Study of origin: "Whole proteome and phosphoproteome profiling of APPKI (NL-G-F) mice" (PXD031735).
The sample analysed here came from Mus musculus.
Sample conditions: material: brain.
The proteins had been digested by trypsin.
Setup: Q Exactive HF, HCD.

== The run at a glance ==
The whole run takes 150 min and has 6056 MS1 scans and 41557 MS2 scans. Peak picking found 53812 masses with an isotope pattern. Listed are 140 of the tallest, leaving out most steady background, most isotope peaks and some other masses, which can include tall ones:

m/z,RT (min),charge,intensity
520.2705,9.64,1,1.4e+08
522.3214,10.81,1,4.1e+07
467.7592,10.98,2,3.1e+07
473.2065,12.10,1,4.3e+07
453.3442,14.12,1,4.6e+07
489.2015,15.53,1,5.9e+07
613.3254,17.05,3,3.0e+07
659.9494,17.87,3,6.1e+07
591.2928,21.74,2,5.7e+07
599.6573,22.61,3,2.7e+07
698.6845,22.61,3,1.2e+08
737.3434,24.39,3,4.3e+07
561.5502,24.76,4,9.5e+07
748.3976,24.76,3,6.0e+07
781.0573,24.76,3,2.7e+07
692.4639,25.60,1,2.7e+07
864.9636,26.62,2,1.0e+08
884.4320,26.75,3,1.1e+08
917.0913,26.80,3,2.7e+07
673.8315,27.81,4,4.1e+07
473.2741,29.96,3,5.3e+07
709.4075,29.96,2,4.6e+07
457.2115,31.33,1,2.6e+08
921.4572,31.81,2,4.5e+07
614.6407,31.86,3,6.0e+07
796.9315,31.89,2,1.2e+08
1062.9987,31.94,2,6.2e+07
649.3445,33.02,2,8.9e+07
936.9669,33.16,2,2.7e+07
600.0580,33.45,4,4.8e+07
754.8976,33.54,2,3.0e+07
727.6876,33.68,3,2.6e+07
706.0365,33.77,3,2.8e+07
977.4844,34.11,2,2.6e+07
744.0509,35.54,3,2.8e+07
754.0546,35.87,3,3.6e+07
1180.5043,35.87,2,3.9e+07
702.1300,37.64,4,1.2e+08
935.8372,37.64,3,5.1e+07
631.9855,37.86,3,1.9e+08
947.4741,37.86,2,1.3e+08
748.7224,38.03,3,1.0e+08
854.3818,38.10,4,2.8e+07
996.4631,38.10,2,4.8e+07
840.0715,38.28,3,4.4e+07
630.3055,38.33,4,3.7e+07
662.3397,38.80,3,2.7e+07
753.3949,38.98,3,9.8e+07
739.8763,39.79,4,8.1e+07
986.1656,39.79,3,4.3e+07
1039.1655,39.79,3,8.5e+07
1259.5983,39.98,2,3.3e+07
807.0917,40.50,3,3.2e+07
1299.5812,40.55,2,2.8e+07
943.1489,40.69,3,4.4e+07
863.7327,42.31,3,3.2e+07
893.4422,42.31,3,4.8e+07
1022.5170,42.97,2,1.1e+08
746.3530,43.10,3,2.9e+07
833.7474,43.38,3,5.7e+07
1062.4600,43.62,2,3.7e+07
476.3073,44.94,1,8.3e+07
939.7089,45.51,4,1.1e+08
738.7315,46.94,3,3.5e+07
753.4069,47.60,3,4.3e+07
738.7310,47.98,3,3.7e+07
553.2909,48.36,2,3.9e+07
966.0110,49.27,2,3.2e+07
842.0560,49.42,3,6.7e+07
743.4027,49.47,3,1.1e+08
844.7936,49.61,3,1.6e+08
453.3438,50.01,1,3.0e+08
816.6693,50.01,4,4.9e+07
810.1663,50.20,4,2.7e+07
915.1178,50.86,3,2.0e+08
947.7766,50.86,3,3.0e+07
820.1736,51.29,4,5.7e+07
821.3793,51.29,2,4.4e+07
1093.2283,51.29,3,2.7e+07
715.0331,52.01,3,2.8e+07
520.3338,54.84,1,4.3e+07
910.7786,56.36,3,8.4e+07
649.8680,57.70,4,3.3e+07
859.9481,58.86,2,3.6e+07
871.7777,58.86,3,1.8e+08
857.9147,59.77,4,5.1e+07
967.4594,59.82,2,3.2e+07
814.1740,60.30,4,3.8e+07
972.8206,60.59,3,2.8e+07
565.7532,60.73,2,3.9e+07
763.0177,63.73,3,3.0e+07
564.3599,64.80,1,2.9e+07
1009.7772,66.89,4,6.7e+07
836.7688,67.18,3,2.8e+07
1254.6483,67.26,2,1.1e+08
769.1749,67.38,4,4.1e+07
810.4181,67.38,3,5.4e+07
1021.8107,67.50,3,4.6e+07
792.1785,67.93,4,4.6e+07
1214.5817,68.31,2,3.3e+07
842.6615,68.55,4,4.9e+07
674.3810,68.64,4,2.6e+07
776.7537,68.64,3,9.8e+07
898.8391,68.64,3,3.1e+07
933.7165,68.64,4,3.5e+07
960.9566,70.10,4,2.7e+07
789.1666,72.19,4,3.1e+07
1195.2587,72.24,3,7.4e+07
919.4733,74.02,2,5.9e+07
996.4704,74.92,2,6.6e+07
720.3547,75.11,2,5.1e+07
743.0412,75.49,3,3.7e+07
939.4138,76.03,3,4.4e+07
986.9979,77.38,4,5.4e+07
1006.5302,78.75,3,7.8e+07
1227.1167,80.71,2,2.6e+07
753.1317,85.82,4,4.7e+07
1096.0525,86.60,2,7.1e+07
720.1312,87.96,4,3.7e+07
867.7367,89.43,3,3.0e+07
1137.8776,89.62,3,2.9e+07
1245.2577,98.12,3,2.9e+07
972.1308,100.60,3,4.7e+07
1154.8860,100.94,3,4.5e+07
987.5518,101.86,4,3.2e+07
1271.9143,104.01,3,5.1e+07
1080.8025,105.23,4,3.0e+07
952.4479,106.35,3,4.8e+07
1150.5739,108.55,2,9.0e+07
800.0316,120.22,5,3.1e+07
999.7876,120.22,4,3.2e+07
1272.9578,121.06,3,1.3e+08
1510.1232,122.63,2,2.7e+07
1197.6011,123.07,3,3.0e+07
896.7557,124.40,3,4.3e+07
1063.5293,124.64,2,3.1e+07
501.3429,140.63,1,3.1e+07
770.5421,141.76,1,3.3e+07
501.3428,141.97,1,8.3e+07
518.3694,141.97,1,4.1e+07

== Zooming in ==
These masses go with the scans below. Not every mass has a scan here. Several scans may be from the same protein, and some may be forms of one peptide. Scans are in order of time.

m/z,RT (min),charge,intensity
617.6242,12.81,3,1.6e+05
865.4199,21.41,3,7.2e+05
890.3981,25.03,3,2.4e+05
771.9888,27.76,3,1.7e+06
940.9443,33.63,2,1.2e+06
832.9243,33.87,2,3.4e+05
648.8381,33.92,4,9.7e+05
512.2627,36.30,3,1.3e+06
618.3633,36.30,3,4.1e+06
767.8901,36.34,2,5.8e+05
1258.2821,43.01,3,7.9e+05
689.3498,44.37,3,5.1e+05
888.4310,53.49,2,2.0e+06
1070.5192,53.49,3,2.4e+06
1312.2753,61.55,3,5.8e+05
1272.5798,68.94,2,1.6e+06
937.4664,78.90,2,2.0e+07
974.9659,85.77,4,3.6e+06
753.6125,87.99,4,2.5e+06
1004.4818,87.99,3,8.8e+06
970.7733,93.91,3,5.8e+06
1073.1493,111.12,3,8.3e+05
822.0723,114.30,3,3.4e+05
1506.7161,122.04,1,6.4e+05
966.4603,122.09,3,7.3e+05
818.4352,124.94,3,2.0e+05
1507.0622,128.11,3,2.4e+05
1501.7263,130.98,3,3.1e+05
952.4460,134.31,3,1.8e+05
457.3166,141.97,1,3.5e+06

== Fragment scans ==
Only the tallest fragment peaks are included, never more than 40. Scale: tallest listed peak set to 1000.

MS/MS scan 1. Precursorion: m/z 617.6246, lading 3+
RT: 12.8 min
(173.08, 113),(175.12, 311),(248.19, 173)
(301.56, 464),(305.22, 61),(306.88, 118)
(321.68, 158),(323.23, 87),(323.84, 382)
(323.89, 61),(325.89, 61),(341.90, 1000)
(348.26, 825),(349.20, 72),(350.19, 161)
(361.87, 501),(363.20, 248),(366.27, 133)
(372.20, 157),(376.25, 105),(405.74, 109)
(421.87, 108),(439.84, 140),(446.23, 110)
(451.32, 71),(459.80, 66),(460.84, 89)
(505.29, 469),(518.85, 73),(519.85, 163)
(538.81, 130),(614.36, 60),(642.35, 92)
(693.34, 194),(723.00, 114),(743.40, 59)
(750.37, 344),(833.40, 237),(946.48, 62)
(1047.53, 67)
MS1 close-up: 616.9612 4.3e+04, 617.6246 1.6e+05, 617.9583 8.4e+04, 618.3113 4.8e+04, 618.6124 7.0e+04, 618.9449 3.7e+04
Top hit: (tmtpro)-AEHTLM(ox)GPGGS(ph)THR [70%] / (tmtpro)-AEHTLM(ox)GPGGST(ph)HR [25%]
Too few site-determining ions to place the modification firmly.
Protein: ARF GTPase-activating protein GIT1 (Git1, Q68FF6)
Peak assignments under the best match: y1 = 175.12, tag ion = 305.22, b3^2+ = 321.68, a1 = 348.26, b4-H2O^2+ = 363.20, b4^2+ = 372.20, b1 = 376.25, b2 = 505.29, a3 = 614.36, b3 = 642.35, y7-H3PO4 = 693.34, b4 = 743.40, y8-H3PO4 = 750.37

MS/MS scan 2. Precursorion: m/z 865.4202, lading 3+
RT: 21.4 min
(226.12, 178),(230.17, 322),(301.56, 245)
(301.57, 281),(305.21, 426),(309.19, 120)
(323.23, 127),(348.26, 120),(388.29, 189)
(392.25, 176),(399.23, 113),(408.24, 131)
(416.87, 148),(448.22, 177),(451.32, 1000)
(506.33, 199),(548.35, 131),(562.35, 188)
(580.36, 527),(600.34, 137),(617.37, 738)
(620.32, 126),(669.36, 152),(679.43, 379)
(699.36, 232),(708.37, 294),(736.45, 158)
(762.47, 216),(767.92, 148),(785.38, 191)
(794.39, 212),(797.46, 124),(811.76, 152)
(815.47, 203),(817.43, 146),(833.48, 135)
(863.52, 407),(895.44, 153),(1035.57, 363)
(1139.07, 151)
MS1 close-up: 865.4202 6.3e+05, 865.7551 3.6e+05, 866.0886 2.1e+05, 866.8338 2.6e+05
Top hit: (tmtpro)-SRS(ph)PTPQNQDGDTM(ox)VEK(tmtpro) [98%]
Protein: Protein Aster-B (Gramd1b, Q80TI0)
Peak assignments: internal PQ = 226.12, tag ion = 305.21, b3-H3PO4^2+ = 309.19, b1 = 392.25, b5-H3PO4^2+ = 408.24, b5-H2O^2+ = 448.22, y1 = 451.32, b2 = 548.35, y2-H2O = 562.35, y2 = 580.36, b3-H3PO4 = 617.37, y3 = 679.43, b10-H3PO4^2+ = 699.36, y4-CH4SO = 762.47, b12-H3PO4^2+ = 785.38, b4-H2O = 794.39, b5-H3PO4 = 815.47, y5-CH4SO = 863.52, b5-H2O = 895.44, y7-CH4SO = 1035.57

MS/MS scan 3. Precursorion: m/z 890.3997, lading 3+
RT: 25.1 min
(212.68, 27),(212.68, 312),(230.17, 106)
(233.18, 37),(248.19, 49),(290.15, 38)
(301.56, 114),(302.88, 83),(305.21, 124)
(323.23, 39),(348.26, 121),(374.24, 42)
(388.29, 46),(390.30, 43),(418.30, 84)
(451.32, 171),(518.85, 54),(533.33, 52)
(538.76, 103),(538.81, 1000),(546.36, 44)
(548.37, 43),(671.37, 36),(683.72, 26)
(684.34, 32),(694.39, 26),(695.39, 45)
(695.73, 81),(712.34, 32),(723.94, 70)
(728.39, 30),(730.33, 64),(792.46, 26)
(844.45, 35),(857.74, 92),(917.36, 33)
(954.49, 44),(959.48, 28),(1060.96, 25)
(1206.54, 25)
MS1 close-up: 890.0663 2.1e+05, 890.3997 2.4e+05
Top hit: (tmtpro)-LQNS(ph)DDEDREQGSDEDK(tmtpro) as its M+1 isotope [95%]
Protein: RNA polymerase-associated protein LEO1 (Leo1, Q5XJE5)
Peak assignments: tag ion = 305.21, a1 = 390.30, b1 = 418.30, y1 = 451.32, b2 = 546.36, y9^2+ = 684.34, y3 = 695.39, b5-H3PO4 = 844.45, b6-H3PO4 = 959.48

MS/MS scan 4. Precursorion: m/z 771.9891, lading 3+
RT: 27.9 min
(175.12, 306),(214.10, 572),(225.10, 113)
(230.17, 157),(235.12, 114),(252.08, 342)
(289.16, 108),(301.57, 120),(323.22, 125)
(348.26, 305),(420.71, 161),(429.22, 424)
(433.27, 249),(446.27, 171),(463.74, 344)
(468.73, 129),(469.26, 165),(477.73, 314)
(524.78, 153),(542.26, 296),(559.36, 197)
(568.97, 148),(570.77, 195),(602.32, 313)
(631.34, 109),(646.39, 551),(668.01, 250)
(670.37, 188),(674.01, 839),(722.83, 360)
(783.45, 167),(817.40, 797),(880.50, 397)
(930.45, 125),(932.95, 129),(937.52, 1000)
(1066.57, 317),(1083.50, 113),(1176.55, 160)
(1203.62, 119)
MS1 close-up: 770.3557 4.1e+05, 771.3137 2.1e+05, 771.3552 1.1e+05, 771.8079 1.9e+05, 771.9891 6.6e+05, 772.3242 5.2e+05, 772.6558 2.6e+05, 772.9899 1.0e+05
Top hit: unknown

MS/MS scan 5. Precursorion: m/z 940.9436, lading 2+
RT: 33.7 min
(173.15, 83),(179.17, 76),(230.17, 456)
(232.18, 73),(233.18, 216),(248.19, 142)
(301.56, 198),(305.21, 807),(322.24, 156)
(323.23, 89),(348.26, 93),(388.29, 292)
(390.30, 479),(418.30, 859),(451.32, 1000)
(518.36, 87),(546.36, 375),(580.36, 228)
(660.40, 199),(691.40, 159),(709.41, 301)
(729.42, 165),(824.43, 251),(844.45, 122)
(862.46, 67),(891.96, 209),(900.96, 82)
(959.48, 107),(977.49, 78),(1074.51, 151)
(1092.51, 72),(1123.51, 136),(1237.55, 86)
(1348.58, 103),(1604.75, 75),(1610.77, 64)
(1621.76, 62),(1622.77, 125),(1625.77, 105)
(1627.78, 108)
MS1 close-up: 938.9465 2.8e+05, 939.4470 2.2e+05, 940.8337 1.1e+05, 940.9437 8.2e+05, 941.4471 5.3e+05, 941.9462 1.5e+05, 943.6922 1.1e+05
Top hit: (tmtpro)-LQNS(ph)DDDEEK(tmtpro) [99%]
Protein: RNA polymerase-associated protein LEO1 (Leo1, Q5XJE5)
Peak assignments: tag ion = 305.21, a1 = 390.30, b1 = 418.30, y1 = 451.32, a2 = 518.36, b2 = 546.36, y2 = 580.36, b3 = 660.40, y3-H2O = 691.40, y3 = 709.41, b4-H3PO4 = 729.42, y4 = 824.43, b5-H3PO4 = 844.45, parent-H3PO4^2+ = 891.96, b6-H3PO4 = 959.48, b7-H3PO4 = 1074.51, y7-H3PO4 = 1123.51, y8-H3PO4 = 1237.55

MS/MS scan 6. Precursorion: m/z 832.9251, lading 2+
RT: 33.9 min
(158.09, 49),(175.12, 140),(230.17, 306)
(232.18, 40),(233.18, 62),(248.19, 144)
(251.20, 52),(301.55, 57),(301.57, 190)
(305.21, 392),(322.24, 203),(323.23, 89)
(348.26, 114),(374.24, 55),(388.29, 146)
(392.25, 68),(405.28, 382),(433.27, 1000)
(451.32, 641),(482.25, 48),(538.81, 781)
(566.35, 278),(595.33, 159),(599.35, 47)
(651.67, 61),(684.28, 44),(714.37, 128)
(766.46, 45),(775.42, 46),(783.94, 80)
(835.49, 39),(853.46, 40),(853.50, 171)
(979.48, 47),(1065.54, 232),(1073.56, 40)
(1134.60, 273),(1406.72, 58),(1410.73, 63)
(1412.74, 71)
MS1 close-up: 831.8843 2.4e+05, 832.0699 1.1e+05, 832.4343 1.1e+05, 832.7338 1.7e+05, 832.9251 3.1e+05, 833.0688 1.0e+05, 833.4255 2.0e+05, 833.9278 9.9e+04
Top hit: (tmtpro)-QPS(ph)DSSIDK(tmtpro) [99%]
Protein: Huntingtin (Htt, P42859)
Peak assignments: tag ion = 305.21, a1 = 405.28, b1 = 433.27, y1 = 451.32, y2 = 566.35, b3-H3PO4 = 599.35, b4-H3PO4 = 714.37, y4 = 766.46, parent-H3PO4^2+ = 783.94, y5-H2O = 835.49, y5 = 853.50, y8-H3PO4 = 1134.60

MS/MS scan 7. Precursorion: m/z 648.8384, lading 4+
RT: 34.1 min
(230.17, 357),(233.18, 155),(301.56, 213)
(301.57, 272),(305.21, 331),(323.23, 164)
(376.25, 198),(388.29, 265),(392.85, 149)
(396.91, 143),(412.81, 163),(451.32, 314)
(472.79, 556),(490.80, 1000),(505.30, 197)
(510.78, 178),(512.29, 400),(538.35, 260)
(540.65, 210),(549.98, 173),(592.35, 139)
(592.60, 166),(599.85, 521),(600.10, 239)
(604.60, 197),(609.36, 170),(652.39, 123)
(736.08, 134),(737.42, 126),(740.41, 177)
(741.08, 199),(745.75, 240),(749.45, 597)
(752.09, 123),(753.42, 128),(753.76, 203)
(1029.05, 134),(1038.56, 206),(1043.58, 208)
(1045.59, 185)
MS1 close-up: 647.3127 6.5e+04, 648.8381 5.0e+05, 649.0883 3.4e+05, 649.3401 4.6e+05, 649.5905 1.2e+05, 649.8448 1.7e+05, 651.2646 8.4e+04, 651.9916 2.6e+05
Top hit: (tmtpro)-AES(ph)ESRK(tmtpro)SS(ph)LPNSK(tmtpro) [25%] / (tmtpro)-AES(ph)ESRK(tmtpro)S(ph)SLPNSK(tmtpro) [20%] / (tmtpro)-AES(ph)ES(ph)RK(tmtpro)SSLPNSK(tmtpro) [15%] / (tmtpro)-AESESRK(tmtpro)S(ph)S(ph)LPNSK(tmtpro) [10%]
Too few site-determining ions to place the modification firmly.
Protein: Receptor-type tyrosine-protein phosphatase delta (Ptprd, Q64487), if the peptide is right
Peak assignments under the best match: tag ion = 305.21, b1 = 376.25, y1 = 451.32, b2 = 505.30, y2 = 538.35, y3 = 652.39, y4 = 749.45

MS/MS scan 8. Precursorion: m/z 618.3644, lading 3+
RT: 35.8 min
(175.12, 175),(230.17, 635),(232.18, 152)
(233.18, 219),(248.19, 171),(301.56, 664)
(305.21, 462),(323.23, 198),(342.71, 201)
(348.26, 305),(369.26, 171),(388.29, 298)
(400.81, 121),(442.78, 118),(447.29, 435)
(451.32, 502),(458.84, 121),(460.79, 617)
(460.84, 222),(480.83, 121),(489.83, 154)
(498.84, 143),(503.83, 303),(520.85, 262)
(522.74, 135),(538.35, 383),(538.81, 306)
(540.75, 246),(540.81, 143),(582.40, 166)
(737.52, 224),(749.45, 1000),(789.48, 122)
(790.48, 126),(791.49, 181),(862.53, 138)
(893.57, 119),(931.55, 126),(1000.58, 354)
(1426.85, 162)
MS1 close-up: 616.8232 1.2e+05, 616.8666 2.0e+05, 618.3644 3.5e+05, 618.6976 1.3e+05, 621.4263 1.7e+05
Top hit: (tmtpro)-K(tmtpro)SS(ph)LPNSK(tmtpro) [95%]
Protein: Receptor-type tyrosine-protein phosphatase delta (Ptprd, Q64487)
Peak assignments: tag ion = 305.21, b1^2+ = 369.26, b3-H3PO4^2+ = 447.29, y1 = 451.32, b4-H3PO4^2+ = 503.83, y2 = 538.35, b1 = 737.52, y4 = 749.45, y5 = 862.53, b3-H3PO4 = 893.57, y6-H3PO4 = 931.55

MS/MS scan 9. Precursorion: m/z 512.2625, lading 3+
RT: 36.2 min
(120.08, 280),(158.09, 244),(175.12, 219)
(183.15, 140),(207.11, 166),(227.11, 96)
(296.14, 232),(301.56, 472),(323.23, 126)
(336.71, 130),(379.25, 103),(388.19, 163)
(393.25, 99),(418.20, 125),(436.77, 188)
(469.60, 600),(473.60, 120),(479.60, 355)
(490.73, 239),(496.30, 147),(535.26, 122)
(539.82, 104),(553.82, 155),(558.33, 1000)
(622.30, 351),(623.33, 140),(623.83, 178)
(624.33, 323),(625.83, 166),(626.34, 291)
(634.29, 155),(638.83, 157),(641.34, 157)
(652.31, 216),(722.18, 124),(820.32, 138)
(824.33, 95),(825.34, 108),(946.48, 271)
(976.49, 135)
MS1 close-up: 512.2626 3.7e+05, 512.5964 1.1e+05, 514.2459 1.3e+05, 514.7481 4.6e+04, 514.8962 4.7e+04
Top hit: (tmtpro)-RGGPISFSSS(ph)R [60%] / (tmtpro)-RGGPISFSS(ph)SR [25%] / (tmtpro)-RGGPISFS(ph)SSR [10%]
Too few site-determining ions to place the modification firmly.
Protein: Myosin-10 (Myh10, Q61879)
Peak assignments under the best match: imm. F = 120.08, y1-NH3 = 158.09, y1 = 175.12, b4^2+ = 336.71, b5^2+ = 393.25, y4-H3PO4 = 418.20, b6^2+ = 436.77, parent-H3PO4^3+ = 479.60, b8^2+ = 553.82, b3-NH3 = 558.33, y6-H3PO4 = 652.31, y10-H3PO4 = 976.49

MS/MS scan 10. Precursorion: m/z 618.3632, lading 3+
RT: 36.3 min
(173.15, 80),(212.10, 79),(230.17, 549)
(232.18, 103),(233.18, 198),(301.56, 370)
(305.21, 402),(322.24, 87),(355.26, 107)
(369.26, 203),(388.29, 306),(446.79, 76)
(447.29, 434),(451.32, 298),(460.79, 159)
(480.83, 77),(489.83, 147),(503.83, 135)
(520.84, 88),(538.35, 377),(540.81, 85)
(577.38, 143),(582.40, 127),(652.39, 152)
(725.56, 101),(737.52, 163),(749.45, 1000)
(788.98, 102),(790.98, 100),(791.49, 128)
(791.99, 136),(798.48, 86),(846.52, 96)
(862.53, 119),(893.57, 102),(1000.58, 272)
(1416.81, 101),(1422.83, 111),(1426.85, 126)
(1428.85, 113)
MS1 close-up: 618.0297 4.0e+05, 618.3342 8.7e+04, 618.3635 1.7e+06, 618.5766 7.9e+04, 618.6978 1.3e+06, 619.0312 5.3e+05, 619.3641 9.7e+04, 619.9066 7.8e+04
Same precursor as scan 8. Shared peaks include that scan's b1, b1^2+, y1, y2, y4 and y5.
Top hit: (tmtpro)-K(tmtpro)SS(ph)LPNSK(tmtpro) [85%] / (tmtpro)-K(tmtpro)S(ph)SLPNSK(tmtpro) [10%]
Too few site-determining ions to place the modification firmly.
Protein: Receptor-type tyrosine-protein phosphatase delta (Ptprd, Q64487)
Peak assignments under the best match: tag ion = 305.21, b1^2+ = 369.26, b3-H3PO4^2+ = 447.29, y1 = 451.32, b4-H3PO4^2+ = 503.83, y2 = 538.35, y3 = 652.39, b1 = 737.52, y4 = 749.45, y5 = 862.53, b3-H3PO4 = 893.57

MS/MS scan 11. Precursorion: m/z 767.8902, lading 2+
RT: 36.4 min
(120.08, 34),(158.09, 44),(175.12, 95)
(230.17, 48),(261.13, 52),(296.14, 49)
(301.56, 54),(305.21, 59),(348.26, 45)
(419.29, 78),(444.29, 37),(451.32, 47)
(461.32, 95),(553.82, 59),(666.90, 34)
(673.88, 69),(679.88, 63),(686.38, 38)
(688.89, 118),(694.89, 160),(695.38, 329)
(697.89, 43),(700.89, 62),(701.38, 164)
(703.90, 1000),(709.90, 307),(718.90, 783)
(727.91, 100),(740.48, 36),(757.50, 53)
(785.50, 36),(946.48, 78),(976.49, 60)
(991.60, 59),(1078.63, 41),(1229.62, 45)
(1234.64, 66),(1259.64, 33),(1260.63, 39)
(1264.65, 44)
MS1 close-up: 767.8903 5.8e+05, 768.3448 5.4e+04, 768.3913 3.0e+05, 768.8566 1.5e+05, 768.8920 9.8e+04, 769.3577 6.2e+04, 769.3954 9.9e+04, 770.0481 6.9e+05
Top hit: (tmtpro)-RGGPISFSSS(ph)R [40%] / (tmtpro)-RGGPISFSS(ph)SR [35%] / (tmtpro)-RGGPISFS(ph)SSR [5%] / (tmtpro)-RGGPIS(ph)FSSSR [5%]
Too few site-determining ions to place the modification firmly.
Protein: Myosin-10 (Myh10, Q61879)
Peak assignments under the best match: imm. F = 120.08, y1-NH3 = 158.09, y1 = 175.12, tag ion = 305.21, b1 = 461.32, b8^2+ = 553.82, parent-H3PO4^2+ = 718.90, a5 = 757.50, b5 = 785.50, y10-H3PO4 = 976.49

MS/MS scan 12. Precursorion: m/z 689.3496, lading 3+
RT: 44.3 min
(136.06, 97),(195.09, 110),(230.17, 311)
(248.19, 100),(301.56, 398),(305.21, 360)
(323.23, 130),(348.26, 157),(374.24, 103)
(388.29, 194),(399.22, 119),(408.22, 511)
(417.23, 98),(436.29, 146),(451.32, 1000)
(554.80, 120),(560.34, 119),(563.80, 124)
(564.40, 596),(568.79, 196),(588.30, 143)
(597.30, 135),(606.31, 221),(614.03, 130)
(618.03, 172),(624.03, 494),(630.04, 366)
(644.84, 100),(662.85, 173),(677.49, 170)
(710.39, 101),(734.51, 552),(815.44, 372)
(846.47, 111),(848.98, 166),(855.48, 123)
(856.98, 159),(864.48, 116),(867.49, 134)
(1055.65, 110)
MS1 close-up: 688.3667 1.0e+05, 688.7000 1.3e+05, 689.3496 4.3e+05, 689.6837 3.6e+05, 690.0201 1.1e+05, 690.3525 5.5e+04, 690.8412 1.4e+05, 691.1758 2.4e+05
Top hit: (tmtpro)-S(ph)RESS(ph)PSHGLLK(tmtpro) [35%] / (tmtpro)-S(ph)RESSPS(ph)HGLLK(tmtpro) [25%] / (tmtpro)-S(ph)RES(ph)SPSHGLLK(tmtpro) [20%] / (tmtpro)-SRES(ph)S(ph)PSHGLLK(tmtpro) [5%]
Too few site-determining ions to place the modification firmly.
Protein: Deubiquitinating protein VCPIP1 (Vcpip1, Q8CDG3)
Peak assignments under the best match: tag ion = 305.21, y5^2+ = 436.29, y1 = 451.32, y2 = 564.40, y3 = 677.49, y4 = 734.51, y7 = 1055.65

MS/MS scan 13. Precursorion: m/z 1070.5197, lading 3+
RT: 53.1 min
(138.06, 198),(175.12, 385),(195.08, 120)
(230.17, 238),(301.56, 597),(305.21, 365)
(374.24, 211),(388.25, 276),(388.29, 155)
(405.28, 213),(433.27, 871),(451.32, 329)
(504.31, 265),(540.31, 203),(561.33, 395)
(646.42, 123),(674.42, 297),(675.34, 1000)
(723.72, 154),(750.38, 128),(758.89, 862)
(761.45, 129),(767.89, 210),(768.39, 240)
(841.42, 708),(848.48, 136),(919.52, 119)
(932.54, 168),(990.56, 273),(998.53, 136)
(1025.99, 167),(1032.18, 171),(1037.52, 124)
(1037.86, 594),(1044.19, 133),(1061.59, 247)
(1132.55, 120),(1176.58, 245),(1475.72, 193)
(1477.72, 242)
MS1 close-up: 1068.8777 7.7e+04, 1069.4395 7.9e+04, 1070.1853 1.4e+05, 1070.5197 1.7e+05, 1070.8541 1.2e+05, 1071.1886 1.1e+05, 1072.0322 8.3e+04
Top hit: (tmtpro)-QAGLSSAAAPFSSDSPRPTHPS(ph)PQSSTR as its M+1 isotope [90%]
Protein: Calmodulin-regulated spectrin-associated protein 2 (Camsap2, Q8C1B1)
Peak assignments: y1 = 175.12, tag ion = 305.21, a1 = 405.28, b1 = 433.27, b2 = 504.31, b3 = 561.33, a4 = 646.42, b4 = 674.42, y6 = 675.34, y14-H3PO4^2+ = 758.89, b5 = 761.45, y8-H3PO4 = 841.42, b6 = 848.48, b7 = 919.52, b8 = 990.56, parent-H3PO4^3+ = 1037.52, parent-H3PO4^3+ 13C = 1037.86, b9 = 1061.59, y11-H3PO4 = 1176.58

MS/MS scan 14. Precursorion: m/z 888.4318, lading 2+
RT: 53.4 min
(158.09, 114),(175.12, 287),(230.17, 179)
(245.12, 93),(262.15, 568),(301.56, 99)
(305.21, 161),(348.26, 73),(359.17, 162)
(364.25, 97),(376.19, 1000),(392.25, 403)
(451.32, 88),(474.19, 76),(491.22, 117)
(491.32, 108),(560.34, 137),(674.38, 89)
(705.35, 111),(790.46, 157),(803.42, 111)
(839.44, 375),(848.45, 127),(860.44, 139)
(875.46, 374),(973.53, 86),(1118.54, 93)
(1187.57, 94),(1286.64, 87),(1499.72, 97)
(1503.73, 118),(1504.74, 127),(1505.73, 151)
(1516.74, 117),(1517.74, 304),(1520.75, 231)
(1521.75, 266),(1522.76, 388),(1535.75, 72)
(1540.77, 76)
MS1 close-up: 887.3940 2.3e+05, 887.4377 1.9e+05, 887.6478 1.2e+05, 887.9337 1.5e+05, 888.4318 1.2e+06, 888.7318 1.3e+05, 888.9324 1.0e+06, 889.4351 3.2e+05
Top hit: (tmtpro)-SVSNEGLT(ph)LN(deam)NSR [50%]
Protein: Calmodulin-regulated spectrin-associated protein 2 (Camsap2, Q8C1B1), if the peptide is right
Peak assignments: y1-NH3 = 158.09, y1 = 175.12, y2-NH3 = 245.12, y2 = 262.15, tag ion = 305.21, y3-NH3 = 359.17, a1 = 364.25, y3 = 376.19, b1 = 392.25, y4-NH3 = 474.19, y4 = 491.22, b2 = 491.32, b3-H2O = 560.34, b4-H2O = 674.38, b5-H2O = 803.42, parent-H3PO4^2+ = 839.44, b6-H2O = 860.44, b7-H2O = 973.53, y11-H3PO4 = 1187.57, y12-H3PO4 = 1286.64

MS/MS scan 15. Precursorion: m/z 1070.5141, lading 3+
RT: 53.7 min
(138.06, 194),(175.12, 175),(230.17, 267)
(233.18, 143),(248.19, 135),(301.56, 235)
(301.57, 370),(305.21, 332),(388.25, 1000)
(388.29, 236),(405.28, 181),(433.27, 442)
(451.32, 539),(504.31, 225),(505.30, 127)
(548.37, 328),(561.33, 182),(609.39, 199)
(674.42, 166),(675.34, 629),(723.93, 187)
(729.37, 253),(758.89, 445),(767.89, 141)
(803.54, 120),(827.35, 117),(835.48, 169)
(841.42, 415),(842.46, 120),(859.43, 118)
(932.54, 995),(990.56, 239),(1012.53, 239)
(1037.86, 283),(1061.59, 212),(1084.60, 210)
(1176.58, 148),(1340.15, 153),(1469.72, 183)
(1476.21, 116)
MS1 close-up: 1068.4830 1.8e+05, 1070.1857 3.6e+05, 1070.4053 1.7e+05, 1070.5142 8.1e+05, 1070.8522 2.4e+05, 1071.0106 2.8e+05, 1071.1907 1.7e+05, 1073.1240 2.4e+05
Top hit: (tmtpro)-QAGLSSAAAPFSSDS(ph)PRPTHPSPQSSTR as its M+1 isotope [30%] / (tmtpro)-QAGLSSAAAPFSSDSPRPT(ph)HPSPQSSTR as its M+1 isotope [25%] / (tmtpro)-QAGLSSAAAPFSSDSPRPTHPS(ph)PQSSTR as its M+1 isotope [20%] / (tmtpro)-QAGLSSAAAPFS(ph)SDSPRPTHPSPQSSTR as its M+1 isotope [10%]
Too few site-determining ions to place the modification firmly.
Protein: Calmodulin-regulated spectrin-associated protein 2 (Camsap2, Q8C1B1), if the peptide is right
Peak assignments under the best match: y1 = 175.12, tag ion = 305.21, a1 = 405.28, b1 = 433.27, b2 = 504.31, b3 = 561.33, b4 = 674.42, y6 = 675.34, y14-H3PO4^2+ = 758.89, y8-H2O = 841.42, y8 = 859.43, b8 = 990.56, b9 = 1061.59, y11-H2O = 1176.58

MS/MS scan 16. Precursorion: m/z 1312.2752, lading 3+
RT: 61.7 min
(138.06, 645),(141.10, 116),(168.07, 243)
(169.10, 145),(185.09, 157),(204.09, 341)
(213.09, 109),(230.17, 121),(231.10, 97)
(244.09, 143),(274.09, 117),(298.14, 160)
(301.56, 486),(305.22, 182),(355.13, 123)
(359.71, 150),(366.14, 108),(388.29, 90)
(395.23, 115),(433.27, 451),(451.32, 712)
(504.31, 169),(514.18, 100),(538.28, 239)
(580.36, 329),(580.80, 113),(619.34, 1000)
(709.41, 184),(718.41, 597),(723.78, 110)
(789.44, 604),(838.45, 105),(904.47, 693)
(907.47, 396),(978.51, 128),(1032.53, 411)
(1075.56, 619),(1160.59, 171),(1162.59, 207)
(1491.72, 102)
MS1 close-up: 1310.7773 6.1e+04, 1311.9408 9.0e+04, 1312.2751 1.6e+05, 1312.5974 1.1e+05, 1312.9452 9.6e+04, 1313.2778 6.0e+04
Top hit: (tmtpro)-QADVADQQTTELPAENGETENQSPAS(ph)EEEK(tmtpro) as its M+1 isotope [99%]
Protein: Non-histone chromosomal protein HMG-14 (Hmgn1, P18608)
Peak assignments: internal PA-CO = 141.10, internal PA = 169.10, internal SP = 185.09, internal TE-H2O = 213.09, internal TE = 231.10, internal DQ = 244.09, internal PAE = 298.14, tag ion = 305.22, b1 = 433.27, y1 = 451.32, b2 = 504.31, y7-H3PO4^2+ = 538.28, y2 = 580.36, b3 = 619.34, y3 = 709.41, b4 = 718.41, b5 = 789.44, y4 = 838.45, b6 = 904.47, y5-H3PO4 = 907.47, y6-H3PO4 = 978.51, b7 = 1032.53, y7-H3PO4 = 1075.56, b8 = 1160.59, y8-H3PO4 = 1162.59, b11 = 1491.72

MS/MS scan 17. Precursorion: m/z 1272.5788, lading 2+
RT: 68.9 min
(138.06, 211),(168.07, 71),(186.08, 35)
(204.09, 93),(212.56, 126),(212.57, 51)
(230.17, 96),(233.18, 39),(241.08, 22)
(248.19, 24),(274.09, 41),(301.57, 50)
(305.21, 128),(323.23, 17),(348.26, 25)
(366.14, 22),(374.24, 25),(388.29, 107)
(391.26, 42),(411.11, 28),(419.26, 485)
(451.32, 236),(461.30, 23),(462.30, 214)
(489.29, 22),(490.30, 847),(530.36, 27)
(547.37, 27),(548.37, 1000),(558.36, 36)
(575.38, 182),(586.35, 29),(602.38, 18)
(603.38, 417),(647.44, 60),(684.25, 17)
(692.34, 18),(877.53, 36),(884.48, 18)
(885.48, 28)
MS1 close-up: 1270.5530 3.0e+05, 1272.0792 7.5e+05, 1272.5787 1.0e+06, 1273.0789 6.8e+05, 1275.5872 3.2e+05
Top hit: (tmtpro)-NAIPS(ph)DSEADS(ph)DTEVPK(tmtpro) as its M+1 isotope [50%] / (tmtpro)-NAIPS(ph)DS(ph)EADSDTEVPK(tmtpro) as its M+1 isotope [20%] / (tmtpro)-NAIPSDS(ph)EADS(ph)DTEVPK(tmtpro) as its M+1 isotope [15%]
Too few site-determining ions to place the modification firmly.
Protein: RNA polymerase-associated protein LEO1 (Leo1, Q5XJE5)
Peak assignments under the best match: tag ion = 305.21, a1 = 391.26, b1 = 419.26, y1 = 451.32, a2 = 462.30, b2 = 490.30, y2-H2O = 530.36, y2 = 548.37, a3 = 575.38, b3-NH3 = 586.35, b3 = 603.38, y3 = 647.44, y5 = 877.53, b6-H3PO4 = 884.48, b6-H3PO4 13C = 885.48

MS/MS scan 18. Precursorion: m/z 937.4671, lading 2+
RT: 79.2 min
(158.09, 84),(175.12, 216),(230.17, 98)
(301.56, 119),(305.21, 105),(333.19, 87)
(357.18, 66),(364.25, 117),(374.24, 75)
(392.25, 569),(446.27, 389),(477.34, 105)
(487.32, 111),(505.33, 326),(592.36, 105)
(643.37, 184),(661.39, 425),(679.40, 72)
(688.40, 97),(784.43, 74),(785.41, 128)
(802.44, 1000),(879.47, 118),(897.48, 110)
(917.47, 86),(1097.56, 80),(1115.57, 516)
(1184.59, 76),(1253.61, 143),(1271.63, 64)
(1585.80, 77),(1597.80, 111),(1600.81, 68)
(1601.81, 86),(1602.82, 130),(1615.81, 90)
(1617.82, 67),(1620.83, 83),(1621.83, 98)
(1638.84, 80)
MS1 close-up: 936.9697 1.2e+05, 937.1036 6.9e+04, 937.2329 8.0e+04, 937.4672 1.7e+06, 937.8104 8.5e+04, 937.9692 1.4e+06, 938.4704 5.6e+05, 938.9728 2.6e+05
Top hit: (tmtpro)-SLSS(ph)PTDNLELSAR [95%]
Protein: ARF GTPase-activating protein GIT1 (Git1, Q68FF6)
Peak assignments: y1-NH3 = 158.09, y1 = 175.12, tag ion = 305.21, y3 = 333.19, internal NLE = 357.18, a1 = 364.25, b1 = 392.25, y4 = 446.27, a2 = 477.34, b2-H2O = 487.32, b2 = 505.33, b3 = 592.36, b4-H3PO4 = 661.39, y6 = 688.40, y7-H2O = 784.43, y7-NH3 = 785.41, y7 = 802.44, y8 = 917.47, y10-H2O = 1097.56, y10 = 1115.57, y11-H3PO4 = 1184.59, y12-H3PO4 = 1271.63

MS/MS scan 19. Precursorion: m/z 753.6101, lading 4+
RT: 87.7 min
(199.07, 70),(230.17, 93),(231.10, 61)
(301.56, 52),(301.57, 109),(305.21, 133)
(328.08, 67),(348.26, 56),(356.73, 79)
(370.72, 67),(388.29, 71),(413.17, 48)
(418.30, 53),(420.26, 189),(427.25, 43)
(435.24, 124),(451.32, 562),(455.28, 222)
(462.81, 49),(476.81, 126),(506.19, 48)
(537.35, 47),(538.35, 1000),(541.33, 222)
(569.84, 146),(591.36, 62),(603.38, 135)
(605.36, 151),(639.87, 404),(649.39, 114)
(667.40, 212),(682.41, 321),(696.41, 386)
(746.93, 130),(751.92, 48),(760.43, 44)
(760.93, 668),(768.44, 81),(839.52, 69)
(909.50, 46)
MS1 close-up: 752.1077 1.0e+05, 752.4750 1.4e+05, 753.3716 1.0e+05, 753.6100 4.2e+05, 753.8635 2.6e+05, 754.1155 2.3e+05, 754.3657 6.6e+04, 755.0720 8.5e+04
Top hit: (tmtpro)-RQLHIEGAS(ph)LELS(ph)DDDTESK(tmtpro) [98%]
Protein: Myosin-10 (Myh10, Q61879)
Peak assignments: internal TE = 231.10, tag ion = 305.21, b4^2+ = 420.26, y1 = 451.32, b5^2+ = 476.81, y2 = 538.35, b6^2+ = 541.33, b7^2+ = 569.84, b8^2+ = 605.36, b9-H3PO4^2+ = 639.87, y3-H2O = 649.39, y3 = 667.40, b10-H3PO4^2+ = 696.41, b11-H3PO4^2+ = 760.93, y4 = 768.44, b4 = 839.52

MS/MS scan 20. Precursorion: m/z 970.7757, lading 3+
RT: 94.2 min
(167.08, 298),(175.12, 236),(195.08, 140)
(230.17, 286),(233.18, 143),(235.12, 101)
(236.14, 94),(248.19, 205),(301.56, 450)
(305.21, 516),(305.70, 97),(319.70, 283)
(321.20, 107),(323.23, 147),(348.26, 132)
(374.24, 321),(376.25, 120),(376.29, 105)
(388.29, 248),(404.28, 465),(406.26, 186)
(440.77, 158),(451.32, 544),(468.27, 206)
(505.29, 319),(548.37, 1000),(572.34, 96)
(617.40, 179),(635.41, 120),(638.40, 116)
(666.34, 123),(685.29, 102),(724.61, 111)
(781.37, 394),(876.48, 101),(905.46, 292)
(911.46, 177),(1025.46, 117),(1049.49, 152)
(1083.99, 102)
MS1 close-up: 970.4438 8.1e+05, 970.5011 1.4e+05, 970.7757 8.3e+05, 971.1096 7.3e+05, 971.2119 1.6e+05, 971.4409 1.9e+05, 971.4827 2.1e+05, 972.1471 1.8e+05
Top hit: (tmtpro)-VPHLEEVMS(ph)PVTT(ph)PTDEDVGHR as its M+1 isotope [45%] / (tmtpro)-VPHLEEVMS(ph)PVT(ph)TPTDEDVGHR as its M+1 isotope [15%] / (tmtpro)-VPHLEEVMSPVT(ph)T(ph)PTDEDVGHR as its M+1 isotope [10%]
Too few site-determining ions to place the modification firmly.
Protein: Protein Aster-B (Gramd1b, Q80TI0), if the peptide is right
Peak assignments under the best match: y1 = 175.12, tag ion = 305.21, b3^2+ = 319.70, a1 = 376.29, b1 = 404.28, b5^2+ = 440.77, y4 = 468.27, b6^2+ = 505.29, b3 = 638.40, y9 = 1025.46

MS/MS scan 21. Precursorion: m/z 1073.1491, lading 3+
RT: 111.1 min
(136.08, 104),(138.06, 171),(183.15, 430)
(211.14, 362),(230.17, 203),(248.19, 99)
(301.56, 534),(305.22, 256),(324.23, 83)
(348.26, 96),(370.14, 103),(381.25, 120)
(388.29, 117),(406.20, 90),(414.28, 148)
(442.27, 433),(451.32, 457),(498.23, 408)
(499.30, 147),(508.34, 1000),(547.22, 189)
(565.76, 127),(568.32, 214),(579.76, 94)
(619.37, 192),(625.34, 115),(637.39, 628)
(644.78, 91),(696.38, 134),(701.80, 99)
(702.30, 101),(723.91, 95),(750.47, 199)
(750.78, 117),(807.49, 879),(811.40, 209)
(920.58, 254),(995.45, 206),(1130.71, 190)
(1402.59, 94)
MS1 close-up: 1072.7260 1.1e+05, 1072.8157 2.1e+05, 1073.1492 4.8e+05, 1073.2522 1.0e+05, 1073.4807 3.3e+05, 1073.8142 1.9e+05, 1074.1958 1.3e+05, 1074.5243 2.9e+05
Top hit: (tmtpro)-HGS(ph)GADS(ph)DYENTQSGDPLLGLEGK(tmtpro) as its M+2 isotope [70%] / (tmtpro)-HGSGADS(ph)DY(ph)EN(deam)TQSGDPLLGLEGK(tmtpro) as its M+1 isotope [10%] / (tmtpro)-HGS(ph)GADSDY(ph)ENTQSGDPLLGLEGK(tmtpro) as its M+2 isotope [5%]
Protein: ARF GTPase-activating protein GIT1 (Git1, Q68FF6)
Peak assignments under the best match: imm. Y = 136.08, internal PL-CO = 183.15, internal PL = 211.14, tag ion = 305.22, internal PLL = 324.23, internal PLLG = 381.25, b6-H3PO4^2+ = 406.20, a1 = 414.28, b1 = 442.27, y1 = 451.32, b2 = 499.30, y2 = 508.34, b8-H3PO4^2+ = 547.22, b3-H3PO4 = 568.32, y3-H2O = 619.37, b4-H3PO4 = 625.34, y3 = 637.39, b5-H3PO4 = 696.38, y4 = 750.47, y5 = 807.49, b6-H3PO4 = 811.40, y6 = 920.58, y8 = 1130.71

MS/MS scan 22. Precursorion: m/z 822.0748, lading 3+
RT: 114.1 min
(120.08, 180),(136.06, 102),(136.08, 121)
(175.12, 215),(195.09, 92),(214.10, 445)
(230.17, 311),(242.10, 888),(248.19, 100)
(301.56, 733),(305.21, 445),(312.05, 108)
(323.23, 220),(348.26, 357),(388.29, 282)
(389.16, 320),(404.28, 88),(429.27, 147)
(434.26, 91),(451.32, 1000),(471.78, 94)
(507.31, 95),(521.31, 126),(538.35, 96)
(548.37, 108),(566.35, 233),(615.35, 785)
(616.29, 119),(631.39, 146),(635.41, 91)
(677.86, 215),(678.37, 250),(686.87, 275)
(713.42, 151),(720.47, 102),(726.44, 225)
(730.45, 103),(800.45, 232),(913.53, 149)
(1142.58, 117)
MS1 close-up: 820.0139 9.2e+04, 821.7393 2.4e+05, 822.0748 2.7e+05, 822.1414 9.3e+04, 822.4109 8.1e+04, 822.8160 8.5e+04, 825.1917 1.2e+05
Top hit: (tmtpro)-RTS(ph)VHGVS(ph)FDISFDK(tmtpro) as its M+1 isotope [55%] / (tmtpro)-RT(ph)SVHGVS(ph)FDISFDK(tmtpro) as its M+1 isotope [30%] / (tmtpro)-RTSVHGVS(ph)FDIS(ph)FDK(tmtpro) as its M+1 isotope [5%]
Too few site-determining ions to place the modification firmly.
Protein: Calmodulin-regulated spectrin-associated protein 2 (Camsap2, Q8C1B1)
Peak assignments under the best match: imm. F = 120.08, tag ion = 305.21, b5-H3PO4^2+ = 434.26, y1 = 451.32, y2 = 566.35, b3-H3PO4 = 631.39, y3 = 713.42, b4-H3PO4 = 730.45, y4 = 800.45, y5 = 913.53

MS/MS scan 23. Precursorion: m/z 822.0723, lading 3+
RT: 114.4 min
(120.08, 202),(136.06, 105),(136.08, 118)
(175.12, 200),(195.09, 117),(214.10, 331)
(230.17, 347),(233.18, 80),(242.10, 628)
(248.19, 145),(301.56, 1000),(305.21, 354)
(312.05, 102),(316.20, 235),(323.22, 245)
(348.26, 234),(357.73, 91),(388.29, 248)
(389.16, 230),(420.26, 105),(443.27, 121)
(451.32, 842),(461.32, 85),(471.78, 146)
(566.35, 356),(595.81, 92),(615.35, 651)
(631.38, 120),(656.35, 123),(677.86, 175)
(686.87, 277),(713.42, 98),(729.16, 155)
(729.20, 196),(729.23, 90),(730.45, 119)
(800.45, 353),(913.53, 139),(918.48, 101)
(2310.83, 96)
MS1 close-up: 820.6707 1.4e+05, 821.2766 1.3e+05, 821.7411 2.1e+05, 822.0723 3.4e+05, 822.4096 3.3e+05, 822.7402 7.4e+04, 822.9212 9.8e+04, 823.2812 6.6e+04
Top hit: (tmtpro)-RTS(ph)VHGVS(ph)FDISFDK(tmtpro) as its M+1 isotope [75%] / (tmtpro)-RT(ph)SVHGVS(ph)FDISFDK(tmtpro) as its M+1 isotope [20%]
Too few site-determining ions to place the modification firmly.
Protein: Calmodulin-regulated spectrin-associated protein 2 (Camsap2, Q8C1B1)
Peak assignments under the best match: imm. F = 120.08, tag ion = 305.21, b3-H3PO4^2+ = 316.20, y1 = 451.32, b1 = 461.32, y2 = 566.35, b8-H3PO4^2+ = 595.81, b3-H3PO4 = 631.38, y3 = 713.42, b4-H3PO4 = 730.45, y4 = 800.45, y5 = 913.53

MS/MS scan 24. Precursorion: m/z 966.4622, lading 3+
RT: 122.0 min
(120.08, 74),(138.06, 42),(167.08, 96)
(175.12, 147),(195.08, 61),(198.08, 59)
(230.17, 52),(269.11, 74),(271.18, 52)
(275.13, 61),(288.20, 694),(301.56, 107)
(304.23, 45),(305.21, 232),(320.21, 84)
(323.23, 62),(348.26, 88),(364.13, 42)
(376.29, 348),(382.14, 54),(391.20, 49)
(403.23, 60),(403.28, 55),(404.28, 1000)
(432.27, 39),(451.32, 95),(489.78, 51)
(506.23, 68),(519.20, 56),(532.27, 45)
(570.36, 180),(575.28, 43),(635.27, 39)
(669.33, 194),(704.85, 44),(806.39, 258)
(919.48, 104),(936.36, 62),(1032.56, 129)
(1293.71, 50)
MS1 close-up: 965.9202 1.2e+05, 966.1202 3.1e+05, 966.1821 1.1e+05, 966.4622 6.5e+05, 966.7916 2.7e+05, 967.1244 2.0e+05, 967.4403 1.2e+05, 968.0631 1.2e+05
Top hit: (tmtpro)-VPS(ph)PLT(ph)DEEGDFILIHHEDLR as its M+1 isotope [99%]
Protein: Coiled-coil and C2 domain-containing protein 1B (Cc2d1b, Q8BRN9)
Peak assignments: imm. F = 120.08, y1 = 175.12, y2-NH3 = 271.18, internal HH = 275.13, y2 = 288.20, tag ion = 305.21, internal HED-H2O = 364.13, a1 = 376.29, internal HED = 382.14, y3 = 403.23, b1 = 404.28, internal HHED = 519.20, y4 = 532.27, b3-H3PO4 = 570.36, y5 = 669.33, y6 = 806.39, y7 = 919.48, y8 = 1032.56

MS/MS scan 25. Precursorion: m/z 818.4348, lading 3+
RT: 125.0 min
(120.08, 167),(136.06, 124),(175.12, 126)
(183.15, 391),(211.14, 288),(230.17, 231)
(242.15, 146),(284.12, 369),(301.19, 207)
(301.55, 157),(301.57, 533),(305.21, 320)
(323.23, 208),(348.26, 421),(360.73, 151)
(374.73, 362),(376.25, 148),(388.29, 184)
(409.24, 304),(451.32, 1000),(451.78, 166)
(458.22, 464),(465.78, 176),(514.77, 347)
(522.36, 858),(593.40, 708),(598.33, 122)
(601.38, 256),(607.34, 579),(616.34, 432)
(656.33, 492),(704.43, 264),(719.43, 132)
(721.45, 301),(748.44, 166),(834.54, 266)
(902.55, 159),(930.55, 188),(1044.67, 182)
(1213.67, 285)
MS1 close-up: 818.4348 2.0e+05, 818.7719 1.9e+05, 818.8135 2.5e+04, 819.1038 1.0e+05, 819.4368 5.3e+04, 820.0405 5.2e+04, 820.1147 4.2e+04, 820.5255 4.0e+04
Top hit: (tmtpro)-ARS(ph)FS(ph)LPADPILQAAK(tmtpro) [99%]
Protein: Protein phosphatase 1 regulatory subunit 3G (Ppp1r3g, Q9CW07)
Peak assignments: imm. F = 120.08, internal LP-CO = 183.15, internal LP = 211.14, internal LQ = 242.15, internal PAD = 284.12, b3-H3PO4^2+ = 301.19, tag ion = 305.21, a1 = 348.26, b4-H3PO4^2+ = 374.73, b1 = 376.25, y1 = 451.32, b5-H3PO4^2+ = 458.22, b6-H3PO4^2+ = 514.77, y2 = 522.36, y3 = 593.40, b3-H3PO4 = 601.38, b9-H3PO4^2+ = 656.33, y4-NH3 = 704.43, y4 = 721.45, b4-H3PO4 = 748.44, y5 = 834.54, y7 = 1044.67

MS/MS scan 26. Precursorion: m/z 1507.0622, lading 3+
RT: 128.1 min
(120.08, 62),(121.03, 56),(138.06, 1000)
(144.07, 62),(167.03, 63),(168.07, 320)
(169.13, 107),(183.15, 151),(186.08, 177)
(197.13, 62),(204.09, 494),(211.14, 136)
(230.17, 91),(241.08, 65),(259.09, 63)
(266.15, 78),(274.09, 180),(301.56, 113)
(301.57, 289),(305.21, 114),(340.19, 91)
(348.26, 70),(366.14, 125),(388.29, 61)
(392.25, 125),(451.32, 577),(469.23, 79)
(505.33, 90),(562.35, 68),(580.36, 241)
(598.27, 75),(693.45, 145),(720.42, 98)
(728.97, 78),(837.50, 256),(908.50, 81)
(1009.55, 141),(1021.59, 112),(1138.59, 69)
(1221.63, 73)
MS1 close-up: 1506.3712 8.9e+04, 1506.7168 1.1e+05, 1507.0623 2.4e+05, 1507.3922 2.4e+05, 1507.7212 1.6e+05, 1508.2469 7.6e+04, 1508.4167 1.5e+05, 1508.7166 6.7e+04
Top hit: (tmtpro)-SITNSTLTS(ph)TGSSEAPVSFDGLPLEEEVM(ox)EGDGSLEK(tmtpro) as its M+1 isotope [20%] / (tmtpro)-SITNSTLTSTGS(ph)SEAPVSFDGLPLEEEVM(ox)EGDGSLEK(tmtpro) as its M+1 isotope [15%] / (tmtpro)-SITNSTLT(ph)STGSSEAPVSFDGLPLEEEVM(ox)EGDGSLEK(tmtpro) as its M+1 isotope [15%] / (tmtpro)-SITNSTLTSTGSS(ph)EAPVSFDGLPLEEEVM(ox)EGDGSLEK(tmtpro) as its M+1 isotope [15%]
Too few site-determining ions to place the modification firmly.
Protein: Protein Aster-B (Gramd1b, Q80TI0), if the peptide is right
Peak assignments under the best match: imm. F = 120.08, tag ion = 305.21, internal PLE = 340.19, b1 = 392.25, y1 = 451.32, internal PLEE = 469.23, b2 = 505.33, y2-H2O = 562.35, y2 = 580.36, internal PLEEE = 598.27, y3 = 693.45, b4 = 720.42, y5 = 837.50, b6 = 908.50, y7 = 1009.55, b7 = 1021.59, y8 = 1138.59, y9-CH4SO = 1221.63

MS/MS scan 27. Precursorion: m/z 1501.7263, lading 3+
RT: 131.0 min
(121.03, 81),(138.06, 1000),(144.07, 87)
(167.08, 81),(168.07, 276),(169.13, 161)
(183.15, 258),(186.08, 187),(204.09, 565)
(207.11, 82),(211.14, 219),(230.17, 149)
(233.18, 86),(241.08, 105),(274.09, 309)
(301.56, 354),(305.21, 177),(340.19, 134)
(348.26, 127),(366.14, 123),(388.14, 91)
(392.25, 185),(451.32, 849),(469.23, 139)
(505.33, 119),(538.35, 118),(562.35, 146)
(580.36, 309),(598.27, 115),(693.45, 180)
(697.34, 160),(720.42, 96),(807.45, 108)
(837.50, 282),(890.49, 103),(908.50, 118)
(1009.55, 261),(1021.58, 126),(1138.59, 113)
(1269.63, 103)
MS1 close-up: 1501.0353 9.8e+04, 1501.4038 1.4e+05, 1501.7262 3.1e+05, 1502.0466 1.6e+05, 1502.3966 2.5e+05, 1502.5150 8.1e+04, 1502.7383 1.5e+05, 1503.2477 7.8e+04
Top hit: (tmtpro)-SITNSTLTS(ph)TGSSEAPVSFDGLPLEEEVMEGDGSLEK(tmtpro) as its M+1 isotope [20%] / (tmtpro)-SITNSTLT(ph)STGSSEAPVSFDGLPLEEEVMEGDGSLEK(tmtpro) as its M+1 isotope [15%] / (tmtpro)-SITNSTLTSTGS(ph)SEAPVSFDGLPLEEEVMEGDGSLEK(tmtpro) as its M+1 isotope [15%] / (tmtpro)-SITNSTLTSTGSS(ph)EAPVSFDGLPLEEEVMEGDGSLEK(tmtpro) as its M+1 isotope [15%]
Too few site-determining ions to place the modification firmly.
Protein: Protein Aster-B (Gramd1b, Q80TI0), if the peptide is right
Peak assignments under the best match: tag ion = 305.21, internal PLE = 340.19, internal EEE = 388.14, b1 = 392.25, y1 = 451.32, internal PLEE = 469.23, b2 = 505.33, y2-H2O = 562.35, y2 = 580.36, internal PLEEE = 598.27, y3 = 693.45, internal PLEEEV = 697.34, b4 = 720.42, b5 = 807.45, y5 = 837.50, b6-H2O = 890.49, b6 = 908.50, y7 = 1009.55, b7 = 1021.58, y8 = 1138.59, y9 = 1269.63

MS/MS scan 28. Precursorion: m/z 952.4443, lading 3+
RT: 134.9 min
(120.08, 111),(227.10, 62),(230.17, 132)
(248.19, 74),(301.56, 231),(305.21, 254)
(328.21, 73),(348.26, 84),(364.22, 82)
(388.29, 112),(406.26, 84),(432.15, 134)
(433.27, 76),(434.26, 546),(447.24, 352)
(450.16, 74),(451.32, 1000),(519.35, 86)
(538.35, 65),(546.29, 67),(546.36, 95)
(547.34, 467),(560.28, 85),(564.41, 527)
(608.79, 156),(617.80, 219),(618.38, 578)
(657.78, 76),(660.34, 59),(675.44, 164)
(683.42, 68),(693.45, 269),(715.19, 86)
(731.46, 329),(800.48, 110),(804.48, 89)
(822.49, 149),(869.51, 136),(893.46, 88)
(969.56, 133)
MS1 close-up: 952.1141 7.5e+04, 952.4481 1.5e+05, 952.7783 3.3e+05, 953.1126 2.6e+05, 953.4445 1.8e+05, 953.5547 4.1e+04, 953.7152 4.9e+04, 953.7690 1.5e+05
Top hit: (tmtpro)-QLHIEGASLELS(ph)DDDT(ph)ESK(tmtpro) [30%] / (tmtpro)-QLHIEGAS(ph)LELSDDDT(ph)ESK(tmtpro) [25%] / (tmtpro)-QLHIEGAS(ph)LELS(ph)DDDTESK(tmtpro) [20%] / (tmtpro)-QLHIEGASLELSDDDT(ph)ES(ph)K(tmtpro) [5%]
Too few site-determining ions to place the modification firmly.
Protein: Myosin-10 (Myh10, Q61879), if the peptide is right
Peak assignments under the best match: tag ion = 305.21, b1 = 433.27, y1 = 451.32, y2 = 538.35, b2 = 546.36, b3 = 683.42

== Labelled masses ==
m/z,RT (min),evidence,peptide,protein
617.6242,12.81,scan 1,(tmtpro)-AEHTLM(ox)GPGGS(ph)THR (site uncertain),Git1
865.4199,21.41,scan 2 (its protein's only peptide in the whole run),(tmtpro)-SRS(ph)PTPQNQDGDTM(ox)VEK(tmtpro),Gramd1b (rests on one peptide)
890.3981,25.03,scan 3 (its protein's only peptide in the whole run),(tmtpro)-LQNS(ph)DDEDREQGSDEDK(tmtpro) as its M+1 isotope,Leo1 (rests on one peptide)
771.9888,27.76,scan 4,unassigned,-
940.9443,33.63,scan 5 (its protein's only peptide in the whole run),(tmtpro)-LQNS(ph)DDDEEK(tmtpro),Leo1 (rests on one peptide)
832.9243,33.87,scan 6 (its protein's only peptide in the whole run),(tmtpro)-QPS(ph)DSSIDK(tmtpro),Htt (rests on one peptide)
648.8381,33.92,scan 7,(tmtpro)-AES(ph)ESRK(tmtpro)SS(ph)LPNSK(tmtpro) (only a guess),"Ptprd, if the peptide is right"
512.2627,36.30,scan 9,(tmtpro)-RGGPISFSSS(ph)R (site uncertain),Myh10
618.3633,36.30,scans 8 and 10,(tmtpro)-K(tmtpro)SS(ph)LPNSK(tmtpro),Ptprd
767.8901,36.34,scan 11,(tmtpro)-RGGPISFSSS(ph)R (site uncertain),Myh10
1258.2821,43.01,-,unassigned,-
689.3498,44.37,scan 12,(tmtpro)-S(ph)RESS(ph)PSHGLLK(tmtpro) (site uncertain),Vcpip1
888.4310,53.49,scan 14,(tmtpro)-SVSNEGLT(ph)LN(deam)NSR (only a guess),"Camsap2, if the peptide is right"
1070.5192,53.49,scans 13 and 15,(tmtpro)-QAGLSSAAAPFSSDSPRPTHPS(ph)PQSSTR as its M+1 isotope,Camsap2
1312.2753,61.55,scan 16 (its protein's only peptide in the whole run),(tmtpro)-QADVADQQTTELPAENGETENQSPAS(ph)EEEK(tmtpro) as its M+1 isotope,Hmgn1 (rests on one peptide)
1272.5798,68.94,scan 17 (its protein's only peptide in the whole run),(tmtpro)-NAIPS(ph)DSEADS(ph)DTEVPK(tmtpro) as its M+1 isotope (site uncertain),Leo1 (rests on one peptide)
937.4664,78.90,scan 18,(tmtpro)-SLSS(ph)PTDNLELSAR,Git1
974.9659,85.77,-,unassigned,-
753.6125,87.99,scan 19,(tmtpro)-RQLHIEGAS(ph)LELS(ph)DDDTESK(tmtpro),Myh10
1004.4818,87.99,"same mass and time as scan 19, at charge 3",(tmtpro)-RQLHIEGAS(ph)LELS(ph)DDDTESK(tmtpro),Myh10
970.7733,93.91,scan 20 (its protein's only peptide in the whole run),(tmtpro)-VPHLEEVMS(ph)PVTT(ph)PTDEDVGHR as its M+1 isotope (only a guess),"Gramd1b, if the peptide is right (rests on one peptide)"
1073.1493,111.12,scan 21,(tmtpro)-HGS(ph)GADS(ph)DYENTQSGDPLLGLEGK(tmtpro) as its M+2 isotope (modification uncertain),Git1
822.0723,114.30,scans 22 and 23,(tmtpro)-RTS(ph)VHGVS(ph)FDISFDK(tmtpro) as its M+1 isotope (site uncertain),Camsap2
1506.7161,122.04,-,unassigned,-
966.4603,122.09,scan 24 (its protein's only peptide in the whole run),(tmtpro)-VPS(ph)PLT(ph)DEEGDFILIHHEDLR as its M+1 isotope,Cc2d1b (rests on one peptide)
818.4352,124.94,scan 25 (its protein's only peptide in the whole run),(tmtpro)-ARS(ph)FS(ph)LPADPILQAAK(tmtpro),Ppp1r3g (rests on one peptide)
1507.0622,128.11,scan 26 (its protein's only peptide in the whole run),(tmtpro)-SITNSTLTS(ph)TGSSEAPVSFDGLPLEEEVM(ox)EGDGSLEK(tmtpro) as its M+1 isotope (only a guess),"Gramd1b, if the peptide is right (rests on one peptide)"
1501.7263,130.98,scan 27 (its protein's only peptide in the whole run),(tmtpro)-SITNSTLTS(ph)TGSSEAPVSFDGLPLEEEVMEGDGSLEK(tmtpro) as its M+1 isotope (only a guess),"Gramd1b, if the peptide is right (rests on one peptide)"
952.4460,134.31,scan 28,(tmtpro)-QLHIEGASLELS(ph)DDDT(ph)ESK(tmtpro) (only a guess),"Myh10, if the peptide is right"
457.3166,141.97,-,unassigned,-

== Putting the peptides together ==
- Scans 1, 18 and 21: 3 peptides of ARF GTPase-activating protein GIT1 (Git1, Q68FF6). These scans cover residues 368-381, 497-510 and 599-622 of its 770 residues.
- Scans 3, 5 and 17: 3 peptides of RNA polymerase-associated protein LEO1 (Leo1, Q5XJE5). These scans cover residues 159-185 and 291-307 of its 667 residues.
- Scans 9, 11 and 19: 2 peptides of Myosin-10 (Myh10, Q61879). These scans cover residues 1930-1940 and 1944-1963 of its 1976 residues. Scan 28 may belong here too.
- Scans 13, 22 and 23: 2 peptides of Calmodulin-regulated spectrin-associated protein 2 (Camsap2, Q8C1B1). These scans cover residues 407-421 and 922-949 of its 1461 residues. Scans 14 and 15 may belong here too.